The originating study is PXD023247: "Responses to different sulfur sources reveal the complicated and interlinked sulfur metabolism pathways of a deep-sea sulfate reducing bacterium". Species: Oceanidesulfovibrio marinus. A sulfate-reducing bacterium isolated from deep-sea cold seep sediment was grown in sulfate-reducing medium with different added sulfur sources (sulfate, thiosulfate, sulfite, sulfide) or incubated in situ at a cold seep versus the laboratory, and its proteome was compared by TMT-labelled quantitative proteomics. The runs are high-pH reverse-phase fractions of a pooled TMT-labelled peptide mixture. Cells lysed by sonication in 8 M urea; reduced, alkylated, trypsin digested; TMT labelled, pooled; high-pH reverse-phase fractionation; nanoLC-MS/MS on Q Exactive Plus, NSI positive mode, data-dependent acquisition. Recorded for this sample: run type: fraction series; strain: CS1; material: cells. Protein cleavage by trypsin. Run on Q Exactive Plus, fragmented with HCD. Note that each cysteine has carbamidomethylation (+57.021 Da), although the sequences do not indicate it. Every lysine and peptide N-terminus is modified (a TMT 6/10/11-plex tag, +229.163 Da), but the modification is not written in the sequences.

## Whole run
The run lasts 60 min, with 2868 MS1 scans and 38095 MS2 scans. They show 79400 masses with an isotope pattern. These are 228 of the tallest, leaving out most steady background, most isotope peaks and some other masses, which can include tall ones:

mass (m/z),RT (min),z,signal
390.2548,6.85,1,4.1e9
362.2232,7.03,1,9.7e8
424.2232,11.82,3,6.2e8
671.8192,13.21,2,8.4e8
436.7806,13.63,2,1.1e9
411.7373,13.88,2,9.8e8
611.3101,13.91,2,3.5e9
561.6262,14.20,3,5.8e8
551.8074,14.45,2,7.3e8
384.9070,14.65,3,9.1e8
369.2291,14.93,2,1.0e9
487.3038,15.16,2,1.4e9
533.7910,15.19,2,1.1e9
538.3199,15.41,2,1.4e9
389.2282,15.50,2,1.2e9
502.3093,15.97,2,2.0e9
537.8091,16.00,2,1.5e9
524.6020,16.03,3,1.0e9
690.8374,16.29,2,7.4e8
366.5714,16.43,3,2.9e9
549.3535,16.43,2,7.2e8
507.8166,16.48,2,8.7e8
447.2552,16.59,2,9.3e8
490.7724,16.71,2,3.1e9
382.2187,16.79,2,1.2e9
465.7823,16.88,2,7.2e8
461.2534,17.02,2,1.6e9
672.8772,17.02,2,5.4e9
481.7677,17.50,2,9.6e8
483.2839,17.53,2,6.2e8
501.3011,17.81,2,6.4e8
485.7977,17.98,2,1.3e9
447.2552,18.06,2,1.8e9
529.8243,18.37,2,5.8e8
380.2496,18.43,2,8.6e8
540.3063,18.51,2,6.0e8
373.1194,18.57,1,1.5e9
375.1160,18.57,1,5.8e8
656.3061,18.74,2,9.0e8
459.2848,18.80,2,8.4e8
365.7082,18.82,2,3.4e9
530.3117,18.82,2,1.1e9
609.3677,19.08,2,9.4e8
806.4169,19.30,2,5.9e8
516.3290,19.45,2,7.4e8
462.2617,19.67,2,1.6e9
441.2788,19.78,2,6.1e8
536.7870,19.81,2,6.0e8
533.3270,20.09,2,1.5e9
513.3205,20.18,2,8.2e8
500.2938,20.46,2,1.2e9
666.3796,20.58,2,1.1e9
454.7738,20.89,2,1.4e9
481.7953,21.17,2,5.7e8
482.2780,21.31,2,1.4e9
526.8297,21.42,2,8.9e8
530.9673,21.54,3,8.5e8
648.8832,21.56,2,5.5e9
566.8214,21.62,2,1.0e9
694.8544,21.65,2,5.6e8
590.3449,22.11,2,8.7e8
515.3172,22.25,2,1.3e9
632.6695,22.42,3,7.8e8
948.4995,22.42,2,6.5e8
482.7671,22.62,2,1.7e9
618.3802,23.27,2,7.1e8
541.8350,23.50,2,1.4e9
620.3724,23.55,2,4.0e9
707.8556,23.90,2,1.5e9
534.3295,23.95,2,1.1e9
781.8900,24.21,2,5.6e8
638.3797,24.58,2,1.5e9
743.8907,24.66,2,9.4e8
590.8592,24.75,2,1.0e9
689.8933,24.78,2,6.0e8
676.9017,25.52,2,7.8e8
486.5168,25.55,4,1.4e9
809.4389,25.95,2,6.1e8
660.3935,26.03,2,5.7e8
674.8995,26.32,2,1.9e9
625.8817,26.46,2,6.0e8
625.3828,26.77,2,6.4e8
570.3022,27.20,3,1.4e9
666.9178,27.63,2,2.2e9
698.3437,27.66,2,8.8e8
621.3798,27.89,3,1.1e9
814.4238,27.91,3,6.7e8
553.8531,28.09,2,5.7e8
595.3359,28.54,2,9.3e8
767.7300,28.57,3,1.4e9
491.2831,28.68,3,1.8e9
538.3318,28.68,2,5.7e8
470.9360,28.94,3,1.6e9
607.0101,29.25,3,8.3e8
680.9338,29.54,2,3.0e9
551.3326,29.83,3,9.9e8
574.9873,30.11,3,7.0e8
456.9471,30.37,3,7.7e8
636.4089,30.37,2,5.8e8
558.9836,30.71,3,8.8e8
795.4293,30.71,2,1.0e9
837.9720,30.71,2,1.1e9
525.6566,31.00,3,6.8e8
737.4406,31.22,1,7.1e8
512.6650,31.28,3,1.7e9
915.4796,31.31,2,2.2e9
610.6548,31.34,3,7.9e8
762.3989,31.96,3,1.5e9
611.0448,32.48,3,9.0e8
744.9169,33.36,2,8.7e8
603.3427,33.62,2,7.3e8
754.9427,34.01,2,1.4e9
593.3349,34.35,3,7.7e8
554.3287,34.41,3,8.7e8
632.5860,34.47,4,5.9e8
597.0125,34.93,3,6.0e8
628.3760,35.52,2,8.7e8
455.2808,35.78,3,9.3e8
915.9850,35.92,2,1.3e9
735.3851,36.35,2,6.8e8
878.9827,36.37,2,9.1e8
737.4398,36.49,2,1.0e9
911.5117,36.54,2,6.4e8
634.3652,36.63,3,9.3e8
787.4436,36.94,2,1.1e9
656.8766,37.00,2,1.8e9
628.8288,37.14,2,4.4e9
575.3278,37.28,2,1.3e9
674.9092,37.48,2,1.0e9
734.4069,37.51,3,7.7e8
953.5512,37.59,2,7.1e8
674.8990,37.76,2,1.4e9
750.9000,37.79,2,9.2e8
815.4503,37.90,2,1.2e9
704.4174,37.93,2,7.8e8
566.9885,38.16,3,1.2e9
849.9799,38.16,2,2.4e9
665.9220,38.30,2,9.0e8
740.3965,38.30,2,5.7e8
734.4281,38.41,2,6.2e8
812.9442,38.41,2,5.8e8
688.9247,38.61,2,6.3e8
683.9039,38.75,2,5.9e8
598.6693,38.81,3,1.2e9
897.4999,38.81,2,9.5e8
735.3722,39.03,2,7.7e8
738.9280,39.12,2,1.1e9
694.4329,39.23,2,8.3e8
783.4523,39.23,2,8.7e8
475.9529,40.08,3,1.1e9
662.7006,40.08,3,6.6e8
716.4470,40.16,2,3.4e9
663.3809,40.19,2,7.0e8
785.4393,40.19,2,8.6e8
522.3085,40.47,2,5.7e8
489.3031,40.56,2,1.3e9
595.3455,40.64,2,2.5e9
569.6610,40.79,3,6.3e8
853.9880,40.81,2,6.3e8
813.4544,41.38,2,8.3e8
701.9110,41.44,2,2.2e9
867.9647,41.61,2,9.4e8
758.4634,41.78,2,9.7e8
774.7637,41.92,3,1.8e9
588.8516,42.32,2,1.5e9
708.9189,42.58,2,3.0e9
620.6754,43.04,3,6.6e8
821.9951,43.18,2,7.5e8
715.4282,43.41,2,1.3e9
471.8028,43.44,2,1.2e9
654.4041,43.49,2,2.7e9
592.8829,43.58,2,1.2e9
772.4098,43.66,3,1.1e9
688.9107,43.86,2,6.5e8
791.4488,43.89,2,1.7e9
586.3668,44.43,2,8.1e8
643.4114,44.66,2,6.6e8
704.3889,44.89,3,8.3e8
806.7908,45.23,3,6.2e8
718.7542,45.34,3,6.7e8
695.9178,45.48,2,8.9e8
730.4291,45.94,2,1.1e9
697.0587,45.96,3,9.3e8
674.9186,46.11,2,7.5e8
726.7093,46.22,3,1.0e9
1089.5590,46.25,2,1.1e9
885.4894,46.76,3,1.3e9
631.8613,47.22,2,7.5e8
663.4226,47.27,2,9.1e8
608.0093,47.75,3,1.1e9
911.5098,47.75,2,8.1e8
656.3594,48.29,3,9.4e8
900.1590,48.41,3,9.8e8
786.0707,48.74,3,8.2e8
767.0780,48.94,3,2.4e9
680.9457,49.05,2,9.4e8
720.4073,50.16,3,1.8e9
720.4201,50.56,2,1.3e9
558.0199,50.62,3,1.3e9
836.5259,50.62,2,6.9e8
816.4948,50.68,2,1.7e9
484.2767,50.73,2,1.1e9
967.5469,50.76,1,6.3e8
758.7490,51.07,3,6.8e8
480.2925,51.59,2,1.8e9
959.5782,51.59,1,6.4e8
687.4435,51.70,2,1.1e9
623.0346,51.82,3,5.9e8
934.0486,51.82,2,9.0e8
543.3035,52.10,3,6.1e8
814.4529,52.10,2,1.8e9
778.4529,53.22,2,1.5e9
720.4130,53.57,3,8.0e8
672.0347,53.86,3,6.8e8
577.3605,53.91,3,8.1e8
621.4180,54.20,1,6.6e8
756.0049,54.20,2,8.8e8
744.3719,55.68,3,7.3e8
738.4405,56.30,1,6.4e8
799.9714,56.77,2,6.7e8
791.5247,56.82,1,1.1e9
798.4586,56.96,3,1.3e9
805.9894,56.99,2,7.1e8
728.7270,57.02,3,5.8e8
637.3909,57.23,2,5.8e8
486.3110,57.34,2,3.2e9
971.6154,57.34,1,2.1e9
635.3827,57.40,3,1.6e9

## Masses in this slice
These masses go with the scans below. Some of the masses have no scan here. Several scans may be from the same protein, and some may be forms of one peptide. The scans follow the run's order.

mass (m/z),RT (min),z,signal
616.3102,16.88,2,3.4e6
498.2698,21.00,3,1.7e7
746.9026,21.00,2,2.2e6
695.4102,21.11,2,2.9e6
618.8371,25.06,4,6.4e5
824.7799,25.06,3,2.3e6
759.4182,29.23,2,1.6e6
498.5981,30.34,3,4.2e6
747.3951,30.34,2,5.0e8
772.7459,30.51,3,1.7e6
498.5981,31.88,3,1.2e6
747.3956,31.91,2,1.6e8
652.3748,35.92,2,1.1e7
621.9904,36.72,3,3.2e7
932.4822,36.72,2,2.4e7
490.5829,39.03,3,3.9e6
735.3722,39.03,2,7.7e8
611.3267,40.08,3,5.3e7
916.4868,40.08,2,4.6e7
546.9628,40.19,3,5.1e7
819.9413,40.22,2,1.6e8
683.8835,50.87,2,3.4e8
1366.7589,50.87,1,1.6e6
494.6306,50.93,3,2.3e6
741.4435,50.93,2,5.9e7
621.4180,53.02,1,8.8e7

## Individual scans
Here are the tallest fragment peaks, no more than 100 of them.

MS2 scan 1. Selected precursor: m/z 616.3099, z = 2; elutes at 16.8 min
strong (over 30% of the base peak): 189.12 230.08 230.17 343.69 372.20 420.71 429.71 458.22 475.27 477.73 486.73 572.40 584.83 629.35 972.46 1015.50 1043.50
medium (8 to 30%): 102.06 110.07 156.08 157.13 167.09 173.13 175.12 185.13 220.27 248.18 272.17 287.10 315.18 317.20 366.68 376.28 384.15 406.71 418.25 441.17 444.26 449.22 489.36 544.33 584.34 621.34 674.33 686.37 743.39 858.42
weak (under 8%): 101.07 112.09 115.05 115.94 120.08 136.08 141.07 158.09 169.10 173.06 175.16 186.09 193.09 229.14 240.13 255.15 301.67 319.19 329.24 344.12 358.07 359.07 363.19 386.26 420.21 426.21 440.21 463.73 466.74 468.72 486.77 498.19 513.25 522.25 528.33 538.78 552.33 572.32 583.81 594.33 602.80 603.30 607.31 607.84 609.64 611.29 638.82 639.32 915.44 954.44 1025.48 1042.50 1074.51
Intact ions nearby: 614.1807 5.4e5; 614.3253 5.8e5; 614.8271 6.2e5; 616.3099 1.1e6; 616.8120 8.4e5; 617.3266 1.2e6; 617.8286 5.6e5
Peptide matches:
  STGPGGGDGGALG [near certain, 99%]
What each peak is: 186.09: int GGA; 189.12: y2; 230.08: int GGD; 230.17: intact tag; 287.10: int GGGD; 317.20: b1; 384.15: int PGGGD; 418.25: b2; 441.17: int PGGGDG; 475.27: b3; 544.33: a4; 572.32: b4; 607.31: precursor-H2O 2+; 629.35: b5; 686.37: b6; 743.39: b7; 858.42: b8; 915.44: b9; 954.44: b10-H2O; 972.46: b10; 1015.50: a11; 1025.48: b11-H2O; 1043.50: b11

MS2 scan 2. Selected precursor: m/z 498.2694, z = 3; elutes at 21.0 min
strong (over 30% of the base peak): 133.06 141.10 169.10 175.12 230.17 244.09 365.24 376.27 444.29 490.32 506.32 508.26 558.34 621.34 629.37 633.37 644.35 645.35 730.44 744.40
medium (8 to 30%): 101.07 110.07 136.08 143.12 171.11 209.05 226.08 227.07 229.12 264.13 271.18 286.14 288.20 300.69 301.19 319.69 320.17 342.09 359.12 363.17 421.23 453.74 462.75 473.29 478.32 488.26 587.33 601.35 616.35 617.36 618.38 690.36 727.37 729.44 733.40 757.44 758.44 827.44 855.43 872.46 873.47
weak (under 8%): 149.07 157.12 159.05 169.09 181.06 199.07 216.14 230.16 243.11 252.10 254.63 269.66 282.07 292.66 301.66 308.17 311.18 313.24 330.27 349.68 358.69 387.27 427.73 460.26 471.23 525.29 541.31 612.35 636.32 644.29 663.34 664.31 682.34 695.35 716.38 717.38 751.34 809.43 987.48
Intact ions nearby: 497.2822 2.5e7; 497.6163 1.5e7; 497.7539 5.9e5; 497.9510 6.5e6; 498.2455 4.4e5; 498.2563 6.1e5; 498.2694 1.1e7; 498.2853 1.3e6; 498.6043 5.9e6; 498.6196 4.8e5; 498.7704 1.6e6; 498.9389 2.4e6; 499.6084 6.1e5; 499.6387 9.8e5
Peptide matches:
  LYDQDANGVLR [near certain, 99%]
What each peak is: 101.07: Imm-Q; 136.08: Imm-Y; 175.12: y1; 230.17: intact tag; 243.11: int ANG; 271.18: y2-NH3; 288.20: y2; 359.12: int DQD; 387.27: y3; 427.73: y8-H2O 2+; 444.29: y4; 478.32: a2; 506.32: b2; 541.31: y5-NH3; 558.34: y5; 612.35: y6-NH3; 621.34: b3; 629.37: y6; 727.37: y7-NH3; 744.40: y7; 855.43: y8-NH3; 872.46: y8; 987.48: y9

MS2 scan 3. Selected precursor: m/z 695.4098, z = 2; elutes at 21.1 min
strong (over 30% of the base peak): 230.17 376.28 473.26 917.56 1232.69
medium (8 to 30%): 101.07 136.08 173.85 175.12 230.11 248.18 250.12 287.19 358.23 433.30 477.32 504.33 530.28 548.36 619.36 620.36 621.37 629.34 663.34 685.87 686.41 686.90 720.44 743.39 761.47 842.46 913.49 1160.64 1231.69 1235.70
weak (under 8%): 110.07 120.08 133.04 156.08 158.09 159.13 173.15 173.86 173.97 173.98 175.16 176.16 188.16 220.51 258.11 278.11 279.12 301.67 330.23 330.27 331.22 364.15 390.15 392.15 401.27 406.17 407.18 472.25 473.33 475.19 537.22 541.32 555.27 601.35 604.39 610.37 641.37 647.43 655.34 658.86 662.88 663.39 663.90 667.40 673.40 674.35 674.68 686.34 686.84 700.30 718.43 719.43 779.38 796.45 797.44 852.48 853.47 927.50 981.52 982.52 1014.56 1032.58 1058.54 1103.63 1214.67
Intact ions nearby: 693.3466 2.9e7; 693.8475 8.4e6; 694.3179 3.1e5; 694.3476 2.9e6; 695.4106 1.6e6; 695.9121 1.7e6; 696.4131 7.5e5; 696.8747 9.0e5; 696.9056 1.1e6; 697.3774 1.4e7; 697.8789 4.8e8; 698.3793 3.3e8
Peptide matches:
  GADGVNVATK [near certain, 99%]
What each peak is: 230.17: intact tag; 287.19: b1; 330.23: a2; 358.23: b2; 376.28: y1; 473.26: b3; 477.32: y2; 530.28: b4; 548.36: y3; 601.35: a5; 629.34: b5; 647.43: y4; 686.41: precursor-H2O 2+; 743.39: b6; 761.47: y5; 842.46: b7; 913.49: b8; 917.56: y7; 1032.58: y8; 1103.63: y9

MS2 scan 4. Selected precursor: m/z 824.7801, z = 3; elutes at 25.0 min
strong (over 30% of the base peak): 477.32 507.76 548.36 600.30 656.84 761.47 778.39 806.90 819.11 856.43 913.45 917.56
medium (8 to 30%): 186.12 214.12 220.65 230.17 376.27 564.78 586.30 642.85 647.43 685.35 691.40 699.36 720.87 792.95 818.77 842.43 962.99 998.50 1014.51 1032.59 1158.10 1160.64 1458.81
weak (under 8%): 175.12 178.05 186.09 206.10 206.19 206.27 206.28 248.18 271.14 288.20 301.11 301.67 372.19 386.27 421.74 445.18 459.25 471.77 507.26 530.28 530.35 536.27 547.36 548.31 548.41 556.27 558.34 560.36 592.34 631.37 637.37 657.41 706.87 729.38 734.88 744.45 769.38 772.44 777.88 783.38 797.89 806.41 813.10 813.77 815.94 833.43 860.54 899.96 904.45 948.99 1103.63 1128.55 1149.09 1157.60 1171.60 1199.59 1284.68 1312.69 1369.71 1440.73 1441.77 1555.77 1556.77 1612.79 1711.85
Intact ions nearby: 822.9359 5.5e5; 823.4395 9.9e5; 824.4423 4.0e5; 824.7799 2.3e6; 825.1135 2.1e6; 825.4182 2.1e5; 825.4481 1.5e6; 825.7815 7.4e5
Compared with scan 3, this peptide measures about 1082.51 Da heavier. Shared peaks include that scan's y1, y2, y3, y4, y5, y7, y8 and y9. Moved by the same mass: scan 3's b1 to 1369.71 (b14 here), b2 to 1440.73 (b15 here), b3 to 1555.77 (b16 here), b4 to 1612.79 (b17 here), b5 to 1711.85 (b18 here).
Peptide matches:
  RSTGPGGGDGGALGADGVNVATK [near certain, 99%]
What each peak is: 186.09: int GGA; 186.12: int VN-CO; 214.12: int VN; 230.17: intact tag; 271.14: int GVN; 301.11: int DGGA; 376.27: y1; 386.27: b1; 421.74: b7 2+; 477.32: y2; 507.76: b9 2+; 530.35: y3-H2O; 536.27: b10 2+; 548.36: y3; 556.27: b11-NH3 2+; 564.78: b11 2+; 600.30: b12 2+; 631.37: b4; 637.37: y11 2+; 647.43: y4; 656.84: b13 2+; 685.35: b14 2+; 720.87: b15 2+; 744.45: y5-NH3; 761.47: y5; 769.38: b16-H2O 2+; 778.39: b16 2+; 797.89: b17-H2O 2+; 806.90: b17 2+; 815.94: y16 2+; 818.77: precursor-H2O 3+; 819.11: precursor-NH3 3+; 856.43: b18 2+; 860.54: y6; 904.45: b19-H2O 2+; 913.45: b19 2+; 917.56: y7; 962.99: b20 2+; 998.50: b21 2+; 1014.51: b9; 1032.59: y8; 1103.63: y9; 1128.55: b11; 1160.64: y10; 1171.60: a12; 1199.59: b12; 1284.68: a13; 1312.69: b13; 1369.71: b14; 1440.73: b15; 1441.77: y14-NH3; 1458.81: y14; 1555.77: b16; 1556.77: b16 isotope; 1612.79: b17; 1711.85: b18

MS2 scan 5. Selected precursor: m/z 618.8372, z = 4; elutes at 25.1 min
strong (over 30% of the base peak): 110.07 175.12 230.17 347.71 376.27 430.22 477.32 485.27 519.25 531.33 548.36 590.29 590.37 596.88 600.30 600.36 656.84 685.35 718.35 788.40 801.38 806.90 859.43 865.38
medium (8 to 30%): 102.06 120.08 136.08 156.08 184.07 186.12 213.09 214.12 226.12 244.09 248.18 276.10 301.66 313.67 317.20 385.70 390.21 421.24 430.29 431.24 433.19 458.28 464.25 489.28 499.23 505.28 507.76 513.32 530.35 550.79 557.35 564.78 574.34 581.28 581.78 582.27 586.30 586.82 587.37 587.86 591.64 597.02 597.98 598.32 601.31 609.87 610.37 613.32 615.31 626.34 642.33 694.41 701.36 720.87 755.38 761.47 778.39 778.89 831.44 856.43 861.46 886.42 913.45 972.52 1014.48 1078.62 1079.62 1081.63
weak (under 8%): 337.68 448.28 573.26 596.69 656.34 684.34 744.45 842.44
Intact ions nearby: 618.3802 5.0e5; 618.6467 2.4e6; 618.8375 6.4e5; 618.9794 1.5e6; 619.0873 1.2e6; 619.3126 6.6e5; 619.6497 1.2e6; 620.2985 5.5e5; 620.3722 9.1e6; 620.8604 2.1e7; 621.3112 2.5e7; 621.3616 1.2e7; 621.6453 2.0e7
The same neutral mass as scan 4, in a different charge state and at about the same time. Recurring here: scan 4's b16 2+, b17 2+, b18 2+, b19 2+, y1, y2, y3 and y5.
Peptide matches:
  RSTGPGGGDGGALGADGVNVATK [near certain, 99%]
What each peak is: 230.17: intact tag; 244.09: int GAD; 376.27: y1; 477.32: y2; 507.76: b9 2+; 530.35: y3-H2O; 531.33: y3-NH3; 548.36: y3; 564.78: b11 2+; 600.30: b12 2+; 656.84: b13 2+; 685.35: b14 2+; 720.87: b15 2+; 744.45: y5-NH3; 761.47: y5; 778.39: b16 2+; 778.89: b16 2+ isotope; 806.90: b17 2+; 856.43: b18 2+; 913.45: b19 2+

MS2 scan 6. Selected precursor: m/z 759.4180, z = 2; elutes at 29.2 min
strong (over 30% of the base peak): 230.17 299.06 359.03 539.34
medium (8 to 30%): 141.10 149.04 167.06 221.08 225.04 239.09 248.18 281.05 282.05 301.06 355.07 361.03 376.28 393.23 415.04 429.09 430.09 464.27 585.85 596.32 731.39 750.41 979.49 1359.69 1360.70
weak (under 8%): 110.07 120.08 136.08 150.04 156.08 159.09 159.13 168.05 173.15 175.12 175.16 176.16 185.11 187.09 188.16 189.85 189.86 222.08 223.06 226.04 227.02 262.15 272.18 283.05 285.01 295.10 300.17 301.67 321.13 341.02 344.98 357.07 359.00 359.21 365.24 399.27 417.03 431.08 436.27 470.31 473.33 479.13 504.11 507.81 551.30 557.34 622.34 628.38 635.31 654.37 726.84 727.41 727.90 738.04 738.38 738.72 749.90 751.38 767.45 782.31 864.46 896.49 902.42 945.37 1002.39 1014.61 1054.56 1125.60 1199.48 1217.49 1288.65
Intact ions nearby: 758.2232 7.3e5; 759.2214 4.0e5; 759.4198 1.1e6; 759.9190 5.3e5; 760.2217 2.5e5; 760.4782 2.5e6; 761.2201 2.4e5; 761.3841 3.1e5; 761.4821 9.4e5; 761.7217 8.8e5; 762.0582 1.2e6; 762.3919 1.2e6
Peptide matches:
  YASAEIDYK [near certain, 99%]
What each peak is: 136.08: Imm-Y; 230.17: intact tag; 365.24: a1; 376.28: y1; 393.23: b1; 436.27: a2; 464.27: b2; 539.34: y2; 551.30: b3; 622.34: b4; 654.37: y3; 750.41: precursor-H2O 2+; 751.38: b5; 767.45: y4; 864.46: b6; 896.49: y5; 979.49: b7; 1054.56: y7; 1125.60: y8

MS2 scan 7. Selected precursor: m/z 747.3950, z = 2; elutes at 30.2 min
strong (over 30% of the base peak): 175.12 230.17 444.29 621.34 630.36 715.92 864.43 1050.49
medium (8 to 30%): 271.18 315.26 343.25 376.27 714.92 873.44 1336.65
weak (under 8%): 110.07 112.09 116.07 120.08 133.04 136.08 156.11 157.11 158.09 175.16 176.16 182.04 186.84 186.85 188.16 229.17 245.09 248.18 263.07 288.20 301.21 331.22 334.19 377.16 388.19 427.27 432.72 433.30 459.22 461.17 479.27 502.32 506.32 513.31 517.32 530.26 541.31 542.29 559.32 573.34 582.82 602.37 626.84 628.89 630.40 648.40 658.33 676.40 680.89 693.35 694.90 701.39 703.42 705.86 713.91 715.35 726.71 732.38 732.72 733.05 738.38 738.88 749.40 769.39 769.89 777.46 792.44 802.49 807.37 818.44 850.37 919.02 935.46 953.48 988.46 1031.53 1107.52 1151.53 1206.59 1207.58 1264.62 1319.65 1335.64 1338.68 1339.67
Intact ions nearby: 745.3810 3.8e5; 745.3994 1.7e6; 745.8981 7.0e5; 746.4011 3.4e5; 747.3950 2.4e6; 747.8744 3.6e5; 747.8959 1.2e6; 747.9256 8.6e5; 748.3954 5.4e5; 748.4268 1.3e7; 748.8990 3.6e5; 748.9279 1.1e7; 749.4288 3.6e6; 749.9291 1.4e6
Against scan 2, this peptide measures about 0.99 Da heavier. Recurring here: that scan's b2, b3, y1, y2 and y4. Shifted by that mass: that scan's y5 to 559.32, y6 to 630.36, y8 to 873.44.
Peptide matches:
  LYDQDAN[Deamidated]GVLR [near certain, 99%]
What each peak is: 112.09: Imm-R-NH3; 136.08: Imm-Y; 157.11: y1-H2O; 158.09: y1-NH3; 175.12: y1; 230.17: intact tag; 271.18: y2-NH3; 288.20: y2; 315.26: a1; 343.25: b1; 427.27: y4-NH3; 444.29: y4; 506.32: b2; 542.29: y5-NH3; 559.32: y5; 621.34: b3; 630.36: y6; 732.38: b4-NH3; 738.38: precursor-H2O 2+; 738.88: precursor-NH3 2+; 749.40: b4; 864.43: b5; 873.44: y8; 935.46: b6; 1050.49: b7; 1107.52: b8; 1151.53: y10; 1206.59: b9

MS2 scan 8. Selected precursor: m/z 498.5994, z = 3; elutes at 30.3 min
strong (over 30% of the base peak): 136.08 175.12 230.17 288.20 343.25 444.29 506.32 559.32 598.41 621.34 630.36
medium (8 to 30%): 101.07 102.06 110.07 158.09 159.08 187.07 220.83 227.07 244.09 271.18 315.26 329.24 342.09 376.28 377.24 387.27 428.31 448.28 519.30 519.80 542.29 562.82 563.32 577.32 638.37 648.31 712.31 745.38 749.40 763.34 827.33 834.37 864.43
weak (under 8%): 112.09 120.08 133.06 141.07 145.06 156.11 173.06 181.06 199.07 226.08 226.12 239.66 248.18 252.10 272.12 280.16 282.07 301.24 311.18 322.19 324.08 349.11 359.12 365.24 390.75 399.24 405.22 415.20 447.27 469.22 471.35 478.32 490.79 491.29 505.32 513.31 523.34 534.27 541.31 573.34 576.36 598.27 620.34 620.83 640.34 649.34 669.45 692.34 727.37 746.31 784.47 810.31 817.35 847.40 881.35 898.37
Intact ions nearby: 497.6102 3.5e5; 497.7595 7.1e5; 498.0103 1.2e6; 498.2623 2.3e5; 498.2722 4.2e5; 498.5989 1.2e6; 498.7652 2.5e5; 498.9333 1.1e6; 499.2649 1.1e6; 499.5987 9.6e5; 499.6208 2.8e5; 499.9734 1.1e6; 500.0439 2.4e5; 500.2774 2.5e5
Same neutral mass as scan 7, at another charge and at about the same time. Recurring here: that scan's b3, b4, b5, y1, y2, y4, y5 and y6.
Peptide matches:
  LYDQDAN[Deamidated]GVLR [near certain, 99%]
What each peak is: 101.07: Imm-Q; 112.09: Imm-R-NH3; 136.08: Imm-Y; 145.06: int N[Deamidated]G-CO; 158.09: y1-NH3; 159.08: int DA-CO; 173.06: int N[Deamidated]G; 175.12: y1; 187.07: int DA; 230.17: intact tag; 244.09: int DQ; 271.18: y2-NH3; 272.12: int N[Deamidated]GV; 280.16: y5 2+; 288.20: y2; 315.26: a1; 343.25: b1; 359.12: int DQD; 387.27: y3; 444.29: y4; 478.32: a2; 506.32: b2; 542.29: y5-NH3; 559.32: y5; 621.34: b3; 630.36: y6; 727.37: y7-H2O; 745.38: y7; 749.40: b4; 847.40: b5-NH3; 864.43: b5

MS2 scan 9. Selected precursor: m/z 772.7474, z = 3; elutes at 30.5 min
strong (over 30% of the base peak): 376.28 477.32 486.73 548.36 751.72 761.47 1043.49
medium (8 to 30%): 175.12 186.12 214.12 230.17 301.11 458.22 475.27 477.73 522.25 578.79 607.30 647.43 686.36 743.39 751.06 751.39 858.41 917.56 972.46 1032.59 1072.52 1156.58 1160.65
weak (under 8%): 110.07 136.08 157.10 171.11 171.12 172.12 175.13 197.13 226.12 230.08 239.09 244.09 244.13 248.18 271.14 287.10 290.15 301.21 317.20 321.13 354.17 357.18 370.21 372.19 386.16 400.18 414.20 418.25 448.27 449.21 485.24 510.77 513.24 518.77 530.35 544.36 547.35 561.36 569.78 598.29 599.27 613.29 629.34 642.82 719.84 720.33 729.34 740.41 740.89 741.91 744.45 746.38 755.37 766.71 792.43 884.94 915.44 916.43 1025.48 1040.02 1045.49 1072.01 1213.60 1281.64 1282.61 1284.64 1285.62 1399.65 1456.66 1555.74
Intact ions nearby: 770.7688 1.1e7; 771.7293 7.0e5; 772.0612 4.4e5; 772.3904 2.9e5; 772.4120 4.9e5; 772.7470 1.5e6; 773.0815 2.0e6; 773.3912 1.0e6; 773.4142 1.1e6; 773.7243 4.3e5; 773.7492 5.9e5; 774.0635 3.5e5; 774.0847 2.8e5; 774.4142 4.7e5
Relative to scan 4, this peptide measures about 156.10 Da lighter. Recurring here: scan 4's y1, y2, y3, y4, y5, y7, y8 and y10. Moved by the same mass: scan 4's b4 to 475.27 (b3 here), b9 to 858.41 (b8 here), b11 to 972.46 (b10 here), b12 to 1043.49 (b11 here), b13 to 1156.58 (b12 here).
Peptide matches:
  STGPGGGDGGALGADGVNVATK [near certain, 99%]
What each peak is: 157.10: int GV; 171.11: int LG; 186.12: int VN-CO; 214.12: int VN; 230.08: int GGD; 230.17: intact tag; 244.09: int GAD; 271.14: int GVN; 287.10: int GGGD; 301.11: int DGGA; 317.20: b1; 357.18: int LGAD; 370.21: int GVNV; 376.28: y1; 386.16: int DGVN; 418.25: b2; 475.27: b3; 477.32: y2; 530.35: y3-H2O; 548.36: y3; 629.34: b5; 647.43: y4; 686.36: b6; 743.39: b7; 761.47: y5; 858.41: b8; 915.44: b9; 917.56: y7; 972.46: b10; 1025.48: b11-H2O; 1032.59: y8; 1043.49: b11; 1156.58: b12; 1160.65: y10; 1213.60: b13; 1284.64: b14; 1555.74: b17

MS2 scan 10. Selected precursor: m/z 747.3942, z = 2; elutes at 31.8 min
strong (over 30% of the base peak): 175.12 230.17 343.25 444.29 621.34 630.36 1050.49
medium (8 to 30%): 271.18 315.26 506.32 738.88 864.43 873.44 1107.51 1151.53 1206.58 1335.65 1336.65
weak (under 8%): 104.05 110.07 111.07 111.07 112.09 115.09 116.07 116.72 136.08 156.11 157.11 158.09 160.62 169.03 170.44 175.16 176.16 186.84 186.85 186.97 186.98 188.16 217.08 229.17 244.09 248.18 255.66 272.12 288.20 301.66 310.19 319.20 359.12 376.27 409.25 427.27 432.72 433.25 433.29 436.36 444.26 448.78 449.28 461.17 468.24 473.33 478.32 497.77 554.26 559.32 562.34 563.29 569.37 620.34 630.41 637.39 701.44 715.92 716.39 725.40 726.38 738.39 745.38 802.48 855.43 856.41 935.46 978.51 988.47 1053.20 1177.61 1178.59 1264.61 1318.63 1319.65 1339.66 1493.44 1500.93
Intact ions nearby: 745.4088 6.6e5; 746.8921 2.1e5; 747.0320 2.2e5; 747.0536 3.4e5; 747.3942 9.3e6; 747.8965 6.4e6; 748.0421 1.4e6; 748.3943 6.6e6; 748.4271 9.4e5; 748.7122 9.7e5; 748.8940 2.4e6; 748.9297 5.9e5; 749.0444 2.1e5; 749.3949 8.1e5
The same precursor as scan 7, but 2 min later. Shared peaks include scan 7's b9, y1, y2, y4, y5, y6, y8 and y10.
Peptide matches:
  LYDQDAN[Deamidated]GVLR [near certain, 99%]
What each peak is: 112.09: Imm-R-NH3; 136.08: Imm-Y; 157.11: y1-H2O; 158.09: y1-NH3; 175.12: y1; 230.17: intact tag; 244.09: int DQ; 271.18: y2-NH3; 272.12: int N[Deamidated]GV; 288.20: y2; 315.26: a1; 343.25: b1; 359.12: int DQD; 427.27: y4-NH3; 444.29: y4; 478.32: a2; 506.32: b2; 559.32: y5; 621.34: b3; 630.36: y6; 738.39: precursor-H2O 2+; 738.88: precursor-NH3 2+; 745.38: y7; 855.43: y8-H2O; 856.41: y8-NH3; 864.43: b5; 873.44: y8; 935.46: b6; 988.47: y9; 1050.49: b7; 1107.51: b8; 1151.53: y10; 1178.59: a9; 1206.58: b9; 1319.65: b10

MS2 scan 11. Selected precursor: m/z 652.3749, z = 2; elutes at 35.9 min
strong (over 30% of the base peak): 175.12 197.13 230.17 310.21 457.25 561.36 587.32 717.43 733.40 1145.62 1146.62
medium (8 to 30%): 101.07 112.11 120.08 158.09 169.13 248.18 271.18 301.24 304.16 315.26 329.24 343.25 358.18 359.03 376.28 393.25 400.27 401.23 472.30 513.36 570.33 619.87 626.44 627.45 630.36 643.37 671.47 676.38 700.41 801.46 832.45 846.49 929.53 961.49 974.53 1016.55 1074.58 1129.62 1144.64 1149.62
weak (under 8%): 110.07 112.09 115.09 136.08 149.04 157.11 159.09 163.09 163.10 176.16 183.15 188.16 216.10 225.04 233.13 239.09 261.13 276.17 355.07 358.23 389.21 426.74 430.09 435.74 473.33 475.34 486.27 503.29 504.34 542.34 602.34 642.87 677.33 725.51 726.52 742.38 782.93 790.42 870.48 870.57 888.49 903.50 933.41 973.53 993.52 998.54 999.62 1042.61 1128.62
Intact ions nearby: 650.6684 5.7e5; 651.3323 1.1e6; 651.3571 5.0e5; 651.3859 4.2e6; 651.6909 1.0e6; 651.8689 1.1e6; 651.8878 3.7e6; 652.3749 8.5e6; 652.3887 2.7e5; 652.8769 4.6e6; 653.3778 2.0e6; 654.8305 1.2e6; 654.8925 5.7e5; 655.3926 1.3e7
Peptide matches:
  IEDLTSQIR [near certain, 99%]
What each peak is: 101.07: Imm-Q; 112.09: Imm-R-NH3; 157.11: y1-H2O; 158.09: y1-NH3; 175.12: y1; 230.17: intact tag; 271.18: y2-NH3; 315.26: a1; 343.25: b1; 472.30: b2; 486.27: y4-NH3; 503.29: y4; 587.32: b3; 643.37: precursor-H2O 2+; 700.41: b4; 717.43: y6; 801.46: b5; 832.45: y7; 870.48: b6-H2O; 888.49: b6; 961.49: y8; 998.54: b7-H2O; 1016.55: b7; 1129.62: b8

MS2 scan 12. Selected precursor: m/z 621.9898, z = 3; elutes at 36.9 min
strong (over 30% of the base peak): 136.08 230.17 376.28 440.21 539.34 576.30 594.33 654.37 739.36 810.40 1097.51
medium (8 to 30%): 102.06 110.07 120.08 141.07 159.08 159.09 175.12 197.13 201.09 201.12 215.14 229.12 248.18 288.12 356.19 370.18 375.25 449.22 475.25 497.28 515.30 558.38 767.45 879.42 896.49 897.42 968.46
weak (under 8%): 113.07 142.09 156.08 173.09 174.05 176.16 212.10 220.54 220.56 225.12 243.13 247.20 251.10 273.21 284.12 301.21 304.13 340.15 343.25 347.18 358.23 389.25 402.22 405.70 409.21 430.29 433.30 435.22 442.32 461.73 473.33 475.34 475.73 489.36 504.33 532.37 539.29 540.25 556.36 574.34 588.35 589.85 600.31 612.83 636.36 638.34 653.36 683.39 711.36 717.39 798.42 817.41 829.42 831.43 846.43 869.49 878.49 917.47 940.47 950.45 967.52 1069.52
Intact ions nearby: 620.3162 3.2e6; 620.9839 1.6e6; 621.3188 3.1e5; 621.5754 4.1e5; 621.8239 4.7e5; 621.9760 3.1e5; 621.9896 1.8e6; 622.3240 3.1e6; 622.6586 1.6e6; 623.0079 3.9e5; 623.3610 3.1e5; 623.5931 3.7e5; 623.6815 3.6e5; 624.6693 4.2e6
Compared with scan 6, the neutral mass is about 346.13 Da heavier. The peaks in common include scan 6's y1, y2, y3, y4 and y5. Shifted by that mass: that scan's b1 to 739.36 (b4 here), b2 to 810.40 (b5 here), b3 to 897.42 (b6 here), b4 to 968.46 (b7 here), b5 to 1097.51 (b8 here).
Peptide matches:
  AGW[Dioxidation]YASAEIDYK [very likely, 90%]
What each peak is: 102.06: Imm-E; 136.08: Imm-Y; 141.07: int AS-H2O; 159.08: int AS; 159.09: Imm-W; 173.09: int AE-CO; 201.09: int AE; 201.12: int ID-CO; 215.14: int EI-CO; 225.12: int EI-H2O; 229.12: int ID; 230.17: intact tag; 243.13: int EI; 273.21: a1; 288.12: int SAE; 301.21: b1; 358.23: b2; 376.28: y1; 539.34: y2; 576.30: b3; 636.36: y3-H2O; 654.37: y3; 711.36: a4; 739.36: b4; 767.45: y4; 810.40: b5; 878.49: y5-H2O; 879.42: b6-H2O; 896.49: y5; 897.42: b6; 940.47: a7; 950.45: b7-H2O; 967.52: y6; 968.46: b7; 1069.52: a8; 1097.51: b8

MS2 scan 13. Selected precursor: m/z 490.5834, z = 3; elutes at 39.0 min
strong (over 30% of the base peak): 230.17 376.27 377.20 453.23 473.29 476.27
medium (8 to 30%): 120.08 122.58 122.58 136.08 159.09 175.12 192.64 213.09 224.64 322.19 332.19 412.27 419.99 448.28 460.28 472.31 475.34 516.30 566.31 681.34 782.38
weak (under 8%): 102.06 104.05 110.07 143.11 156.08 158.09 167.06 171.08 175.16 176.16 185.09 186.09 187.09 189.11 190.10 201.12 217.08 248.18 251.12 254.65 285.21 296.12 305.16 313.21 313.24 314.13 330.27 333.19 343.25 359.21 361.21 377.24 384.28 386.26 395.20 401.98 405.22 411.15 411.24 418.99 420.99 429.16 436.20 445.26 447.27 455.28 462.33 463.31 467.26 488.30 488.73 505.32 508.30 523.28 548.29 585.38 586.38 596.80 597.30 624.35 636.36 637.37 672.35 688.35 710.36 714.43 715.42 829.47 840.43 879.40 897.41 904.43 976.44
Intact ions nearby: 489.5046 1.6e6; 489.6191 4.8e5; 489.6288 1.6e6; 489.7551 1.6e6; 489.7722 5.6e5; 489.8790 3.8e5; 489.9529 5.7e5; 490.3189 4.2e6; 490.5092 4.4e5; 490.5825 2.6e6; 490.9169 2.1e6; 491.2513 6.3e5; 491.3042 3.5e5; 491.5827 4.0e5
Peptide matches:
  M[Oxidation]VPDTDLMFR [near certain, 99%]
What each peak is: 104.05: Imm-M; 120.08: Imm-F; 158.09: y1-NH3; 175.12: y1; 230.17: intact tag; 296.12: int PDT-H2O; 305.16: y2-NH3; 314.13: int PDT; 322.19: y2; 377.20: b1; 412.27: b2-CH4SO; 429.16: int PDTD; 436.20: y3-NH3; 448.28: a2; 453.23: y3; 476.27: b2; 488.73: y8-H2O 2+; 566.31: y4; 624.35: b4-CH4SO; 681.34: y5; 688.35: b4; 782.38: y6; 840.43: b6-CH4SO; 879.40: y7-H2O; 897.41: y7; 904.43: b6; 976.44: y8-H2O

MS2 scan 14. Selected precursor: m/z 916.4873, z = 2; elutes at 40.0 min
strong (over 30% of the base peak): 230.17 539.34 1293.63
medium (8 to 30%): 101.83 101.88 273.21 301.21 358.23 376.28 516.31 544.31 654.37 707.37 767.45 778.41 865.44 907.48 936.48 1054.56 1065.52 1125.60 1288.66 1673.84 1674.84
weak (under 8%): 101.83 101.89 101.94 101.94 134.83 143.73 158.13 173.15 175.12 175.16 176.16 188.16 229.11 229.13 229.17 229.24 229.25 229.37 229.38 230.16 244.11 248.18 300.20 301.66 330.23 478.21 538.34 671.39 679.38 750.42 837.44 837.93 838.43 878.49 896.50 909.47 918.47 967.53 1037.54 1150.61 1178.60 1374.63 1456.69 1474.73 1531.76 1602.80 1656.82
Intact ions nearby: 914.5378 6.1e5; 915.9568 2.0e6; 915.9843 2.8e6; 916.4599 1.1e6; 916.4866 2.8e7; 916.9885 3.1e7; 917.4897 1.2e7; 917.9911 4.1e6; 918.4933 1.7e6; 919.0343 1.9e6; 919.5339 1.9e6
Against scan 12, this peptide measures about 31.99 Da lighter. The peaks in common include scan 12's b1, b2, y1, y2, y3, y4, y5 and y6. Moved by the same mass: scan 12's b3 to 544.31, b4 to 707.37, b5 to 778.41, b6 to 865.44, b7 to 936.48.
Peptide matches:
  AGWYASAEIDYK [near certain, 99%]
What each peak is: 230.17: intact tag; 244.11: int GW; 273.21: a1; 301.21: b1; 330.23: a2; 358.23: b2; 376.28: y1; 478.21: int GWYA; 516.31: a3; 539.34: y2; 544.31: b3; 654.37: y3; 679.38: a4; 707.37: b4; 750.42: y4-NH3; 767.45: y4; 778.41: b5; 837.44: a6; 865.44: b6; 878.49: y5-H2O; 896.50: y5; 907.48: precursor-H2O 2+; 918.47: b7-H2O; 936.48: b7; 967.53: y6; 1054.56: y7; 1065.52: b8; 1125.60: y8; 1150.61: a9; 1178.60: b9; 1288.66: y9; 1293.63: b10; 1456.69: b11; 1474.73: y10; 1531.76: y11

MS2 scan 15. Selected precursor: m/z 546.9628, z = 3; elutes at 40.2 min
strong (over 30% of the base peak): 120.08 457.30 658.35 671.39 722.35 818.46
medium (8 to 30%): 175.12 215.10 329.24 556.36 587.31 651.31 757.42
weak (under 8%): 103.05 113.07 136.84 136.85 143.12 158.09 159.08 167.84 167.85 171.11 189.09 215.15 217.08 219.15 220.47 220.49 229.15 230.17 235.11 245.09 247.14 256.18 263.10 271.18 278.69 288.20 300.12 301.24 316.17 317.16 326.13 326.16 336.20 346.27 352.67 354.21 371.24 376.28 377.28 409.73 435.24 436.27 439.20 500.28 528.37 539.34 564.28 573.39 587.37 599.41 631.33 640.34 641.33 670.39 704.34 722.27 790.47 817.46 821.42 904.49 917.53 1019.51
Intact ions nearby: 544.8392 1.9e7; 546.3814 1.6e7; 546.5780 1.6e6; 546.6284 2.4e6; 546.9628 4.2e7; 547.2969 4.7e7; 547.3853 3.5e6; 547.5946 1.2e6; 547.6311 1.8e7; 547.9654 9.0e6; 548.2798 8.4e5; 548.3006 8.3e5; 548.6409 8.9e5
Peptide matches:
  VQVDFVASEM[Oxidation]LR [near certain, 99%]
What each peak is: 120.08: Imm-F; 143.12: int VA-CO; 158.09: y1-NH3; 159.08: int AS; 171.11: int VA; 175.12: y1; 189.09: int SE-CO; 215.10: int VD; 217.08: int SE; 219.15: int FV-CO; 230.17: intact tag; 235.11: int DF-CO; 247.14: int FV; 263.10: int DF; 271.18: y2-NH3; 288.20: y2; 301.24: a1; 317.16: y5-H2O 2+; 326.16: y5 2+; 329.24: b1; 352.67: y6-H2O 2+; 371.24: y3-CH4SO; 435.24: y3; 457.30: b2; 500.28: y4-CH4SO; 528.37: a3; 539.34: b3-NH3; 556.36: b3; 564.28: y4; 587.31: y5-CH4SO; 651.31: y5; 658.35: y6-CH4SO; 671.39: b4; 704.34: y6-H2O; 722.35: y6; 757.42: y7-CH4SO; 790.47: a5; 818.46: b5; 821.42: y7; 904.49: y8-CH4SO; 917.53: b6; 1019.51: y9-CH4SO

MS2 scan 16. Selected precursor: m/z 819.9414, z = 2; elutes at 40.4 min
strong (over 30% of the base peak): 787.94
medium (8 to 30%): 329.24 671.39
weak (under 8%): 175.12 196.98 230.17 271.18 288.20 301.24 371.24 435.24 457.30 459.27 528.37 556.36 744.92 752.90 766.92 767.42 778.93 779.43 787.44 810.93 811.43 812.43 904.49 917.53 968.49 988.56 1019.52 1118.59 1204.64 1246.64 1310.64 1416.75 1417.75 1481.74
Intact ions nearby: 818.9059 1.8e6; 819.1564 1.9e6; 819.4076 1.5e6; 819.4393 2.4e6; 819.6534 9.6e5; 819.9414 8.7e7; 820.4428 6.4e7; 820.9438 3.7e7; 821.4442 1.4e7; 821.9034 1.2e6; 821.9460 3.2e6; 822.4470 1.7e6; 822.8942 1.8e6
The same neutral mass as scan 15, at another charge and at about the same time. The peaks in common include scan 15's b1, b2, b3, b4, b6, y1, y2 and y3.
Peptide matches:
  VQVDFVASEM[Oxidation]LR [near certain, 99%]
What each peak is: 175.12: y1; 230.17: intact tag; 271.18: y2-NH3; 288.20: y2; 301.24: a1; 329.24: b1; 371.24: y3-CH4SO; 435.24: y3; 457.30: b2; 528.37: a3; 556.36: b3; 671.39: b4; 787.94: precursor-CH4SO 2+; 810.93: precursor-H2O 2+; 811.43: precursor-H2O 2+ isotope; 904.49: y8-CH4SO; 917.53: b6; 968.49: y8; 988.56: b7; 1019.52: y9-CH4SO; 1118.59: y10-CH4SO; 1204.64: b9; 1246.64: y11-CH4SO; 1310.64: y11

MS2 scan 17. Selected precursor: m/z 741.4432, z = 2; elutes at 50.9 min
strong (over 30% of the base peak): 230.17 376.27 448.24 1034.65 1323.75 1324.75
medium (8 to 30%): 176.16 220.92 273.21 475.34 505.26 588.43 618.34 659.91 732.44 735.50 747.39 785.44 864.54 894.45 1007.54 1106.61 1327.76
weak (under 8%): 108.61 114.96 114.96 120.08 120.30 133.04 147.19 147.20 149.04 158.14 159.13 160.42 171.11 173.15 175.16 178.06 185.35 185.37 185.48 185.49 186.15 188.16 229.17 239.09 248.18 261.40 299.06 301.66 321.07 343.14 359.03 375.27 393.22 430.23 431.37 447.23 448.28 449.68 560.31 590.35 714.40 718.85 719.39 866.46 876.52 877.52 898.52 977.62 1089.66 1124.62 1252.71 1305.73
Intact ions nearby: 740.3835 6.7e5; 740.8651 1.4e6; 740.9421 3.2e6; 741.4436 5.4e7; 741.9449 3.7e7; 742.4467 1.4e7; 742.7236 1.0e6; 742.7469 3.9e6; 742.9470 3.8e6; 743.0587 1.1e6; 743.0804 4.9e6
Peptide matches:
  W[Dioxidation]GLEFLVK [very likely, 90%]
What each peak is: 120.08: Imm-F; 171.11: int GL; 230.17: intact tag; 376.27: y1; 448.24: b1; 475.34: y2; 505.26: b2; 588.43: y3; 590.35: a3; 618.34: b3; 719.39: a4; 732.44: precursor-H2O 2+; 735.50: y4; 747.39: b4; 864.54: y5; 866.46: a5; 894.45: b5; 977.62: y6; 1007.54: b6; 1034.65: y7; 1106.61: b7

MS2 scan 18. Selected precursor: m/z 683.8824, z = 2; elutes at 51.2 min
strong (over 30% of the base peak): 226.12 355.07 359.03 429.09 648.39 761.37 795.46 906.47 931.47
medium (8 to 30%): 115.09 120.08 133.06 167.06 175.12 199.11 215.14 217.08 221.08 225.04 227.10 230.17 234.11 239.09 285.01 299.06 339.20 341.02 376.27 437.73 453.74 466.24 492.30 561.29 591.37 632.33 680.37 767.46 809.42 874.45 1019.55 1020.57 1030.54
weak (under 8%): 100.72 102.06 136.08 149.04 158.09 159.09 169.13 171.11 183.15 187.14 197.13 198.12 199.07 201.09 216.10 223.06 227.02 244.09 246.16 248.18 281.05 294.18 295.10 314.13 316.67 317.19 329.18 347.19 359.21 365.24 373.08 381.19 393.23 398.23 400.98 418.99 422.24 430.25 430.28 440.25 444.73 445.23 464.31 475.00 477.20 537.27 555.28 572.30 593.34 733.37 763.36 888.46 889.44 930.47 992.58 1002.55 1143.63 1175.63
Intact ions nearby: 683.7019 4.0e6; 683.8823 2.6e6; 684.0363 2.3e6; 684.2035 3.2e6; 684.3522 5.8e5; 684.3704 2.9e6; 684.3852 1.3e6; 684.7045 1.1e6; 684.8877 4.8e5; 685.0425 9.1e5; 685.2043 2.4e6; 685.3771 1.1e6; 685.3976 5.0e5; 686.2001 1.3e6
Peptide matches:
  YVVGFPQLTN [near certain, 99%]
What each peak is: 120.08: Imm-F; 133.06: y1; 136.08: Imm-Y; 216.10: y2-H2O; 217.08: y2-NH3; 230.17: intact tag; 234.11: y2; 329.18: y3-H2O; 339.20: int PQL; 347.19: y3; 365.24: a1; 393.23: b1; 440.25: int PQLT; 464.31: a2; 492.30: b2; 555.28: y5-NH3; 572.30: y5; 591.37: b3; 648.39: b4; 767.46: a5; 795.46: b5; 992.58: a7; 1002.55: b7-H2O; 1020.57: b7

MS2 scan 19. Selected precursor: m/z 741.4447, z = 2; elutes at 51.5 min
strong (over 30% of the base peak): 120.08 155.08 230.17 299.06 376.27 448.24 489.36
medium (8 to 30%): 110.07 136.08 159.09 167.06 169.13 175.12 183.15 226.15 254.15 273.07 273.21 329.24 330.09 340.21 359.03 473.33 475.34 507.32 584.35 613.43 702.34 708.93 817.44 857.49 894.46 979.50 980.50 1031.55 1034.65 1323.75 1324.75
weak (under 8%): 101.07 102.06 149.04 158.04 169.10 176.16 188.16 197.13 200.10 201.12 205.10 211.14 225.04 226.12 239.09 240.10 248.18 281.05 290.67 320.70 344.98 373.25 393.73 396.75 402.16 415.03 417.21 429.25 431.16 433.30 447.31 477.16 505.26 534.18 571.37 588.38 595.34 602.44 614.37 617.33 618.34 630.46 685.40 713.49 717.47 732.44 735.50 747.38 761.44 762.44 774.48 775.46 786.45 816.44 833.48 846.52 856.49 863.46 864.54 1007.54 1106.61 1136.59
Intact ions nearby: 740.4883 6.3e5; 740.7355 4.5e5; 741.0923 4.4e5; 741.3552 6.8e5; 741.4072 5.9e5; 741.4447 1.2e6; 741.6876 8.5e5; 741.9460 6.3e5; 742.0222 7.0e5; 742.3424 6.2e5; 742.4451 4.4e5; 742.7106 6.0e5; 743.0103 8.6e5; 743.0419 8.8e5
The same precursor as scan 17. Recurring here: that scan's b5, b6, b7, y1, y2, y4, y5 and y7.
Peptide matches:
  W[Dioxidation]GLEFLVK [very likely, 90%]
What each peak is: 102.06: Imm-E; 120.08: Imm-F; 159.09: Imm-W; 230.17: intact tag; 376.27: y1; 448.24: b1; 475.34: y2; 505.26: b2; 618.34: b3; 732.44: precursor-H2O 2+; 735.50: y4; 747.38: b4; 864.54: y5; 894.46: b5; 1007.54: b6; 1034.65: y7; 1106.61: b7

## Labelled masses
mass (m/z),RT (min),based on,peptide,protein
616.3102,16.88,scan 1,STGPGGGDGGALG,Outer membrane homotrimeric porin (A0A6P1ZL49)
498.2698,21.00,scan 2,LYDQDANGVLR,Outer membrane homotrimeric porin (A0A6P1ZL49)
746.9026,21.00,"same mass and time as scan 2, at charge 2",LYDQDANGVLR,Outer membrane homotrimeric porin (A0A6P1ZL49)
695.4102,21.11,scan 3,GADGVNVATK,Outer membrane homotrimeric porin (A0A6P1ZL49)
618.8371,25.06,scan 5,RSTGPGGGDGGALGADGVNVATK,Outer membrane homotrimeric porin (A0A6P1ZL49)
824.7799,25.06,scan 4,RSTGPGGGDGGALGADGVNVATK,Outer membrane homotrimeric porin (A0A6P1ZL49)
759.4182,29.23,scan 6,YASAEIDYK,Outer membrane homotrimeric porin (A0A6P1ZL49)
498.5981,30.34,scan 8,LYDQDAN[Deamidated]GVLR,Outer membrane homotrimeric porin (A0A6P1ZL49)
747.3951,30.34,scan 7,LYDQDAN[Deamidated]GVLR,Outer membrane homotrimeric porin (A0A6P1ZL49)
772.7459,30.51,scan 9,STGPGGGDGGALGADGVNVATK,Outer membrane homotrimeric porin (A0A6P1ZL49)
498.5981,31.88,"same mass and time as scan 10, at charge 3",LYDQDAN[Deamidated]GVLR,Outer membrane homotrimeric porin (A0A6P1ZL49)
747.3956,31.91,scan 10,LYDQDAN[Deamidated]GVLR,Outer membrane homotrimeric porin (A0A6P1ZL49)
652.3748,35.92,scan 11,IEDLTSQIR,Outer membrane homotrimeric porin (A0A6P1ZL49)
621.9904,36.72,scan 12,AGW[Dioxidation]YASAEIDYK,Outer membrane homotrimeric porin (A0A6P1ZL49)
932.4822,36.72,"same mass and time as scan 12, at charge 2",AGW[Dioxidation]YASAEIDYK,Outer membrane homotrimeric porin (A0A6P1ZL49)
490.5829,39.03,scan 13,M[Oxidation]VPDTDLMFR,Outer membrane homotrimeric porin (A0A6P1ZL49)
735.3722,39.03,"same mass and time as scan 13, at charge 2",M[Oxidation]VPDTDLMFR,Outer membrane homotrimeric porin (A0A6P1ZL49)
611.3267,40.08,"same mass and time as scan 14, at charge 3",AGWYASAEIDYK,Outer membrane homotrimeric porin (A0A6P1ZL49)
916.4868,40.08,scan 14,AGWYASAEIDYK,Outer membrane homotrimeric porin (A0A6P1ZL49)
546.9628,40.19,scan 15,VQVDFVASEM[Oxidation]LR,Outer membrane homotrimeric porin (A0A6P1ZL49)
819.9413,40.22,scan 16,VQVDFVASEM[Oxidation]LR,Outer membrane homotrimeric porin (A0A6P1ZL49)
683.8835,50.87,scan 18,YVVGFPQLTN,Outer membrane homotrimeric porin (A0A6P1ZL49)
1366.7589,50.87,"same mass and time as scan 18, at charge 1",YVVGFPQLTN,Outer membrane homotrimeric porin (A0A6P1ZL49)
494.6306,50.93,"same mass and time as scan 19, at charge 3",W[Dioxidation]GLEFLVK,Outer membrane homotrimeric porin (A0A6P1ZL49)
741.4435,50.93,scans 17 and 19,W[Dioxidation]GLEFLVK,Outer membrane homotrimeric porin (A0A6P1ZL49)
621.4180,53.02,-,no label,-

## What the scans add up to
- Scans 1, 2, 3, 4, 5, 6, 7, 8, 9, 10, 11, 12, 13, 14, 15, 16, 17, 18 and 19: 12 peptides of Outer membrane homotrimeric porin (DQK91_00960, A0A6P1ZL49). These scans cover residues 65-76, 90-112, 119-128, 172-182, 316-327, 389-396, 401-409 and 423-432 of its 534 residues.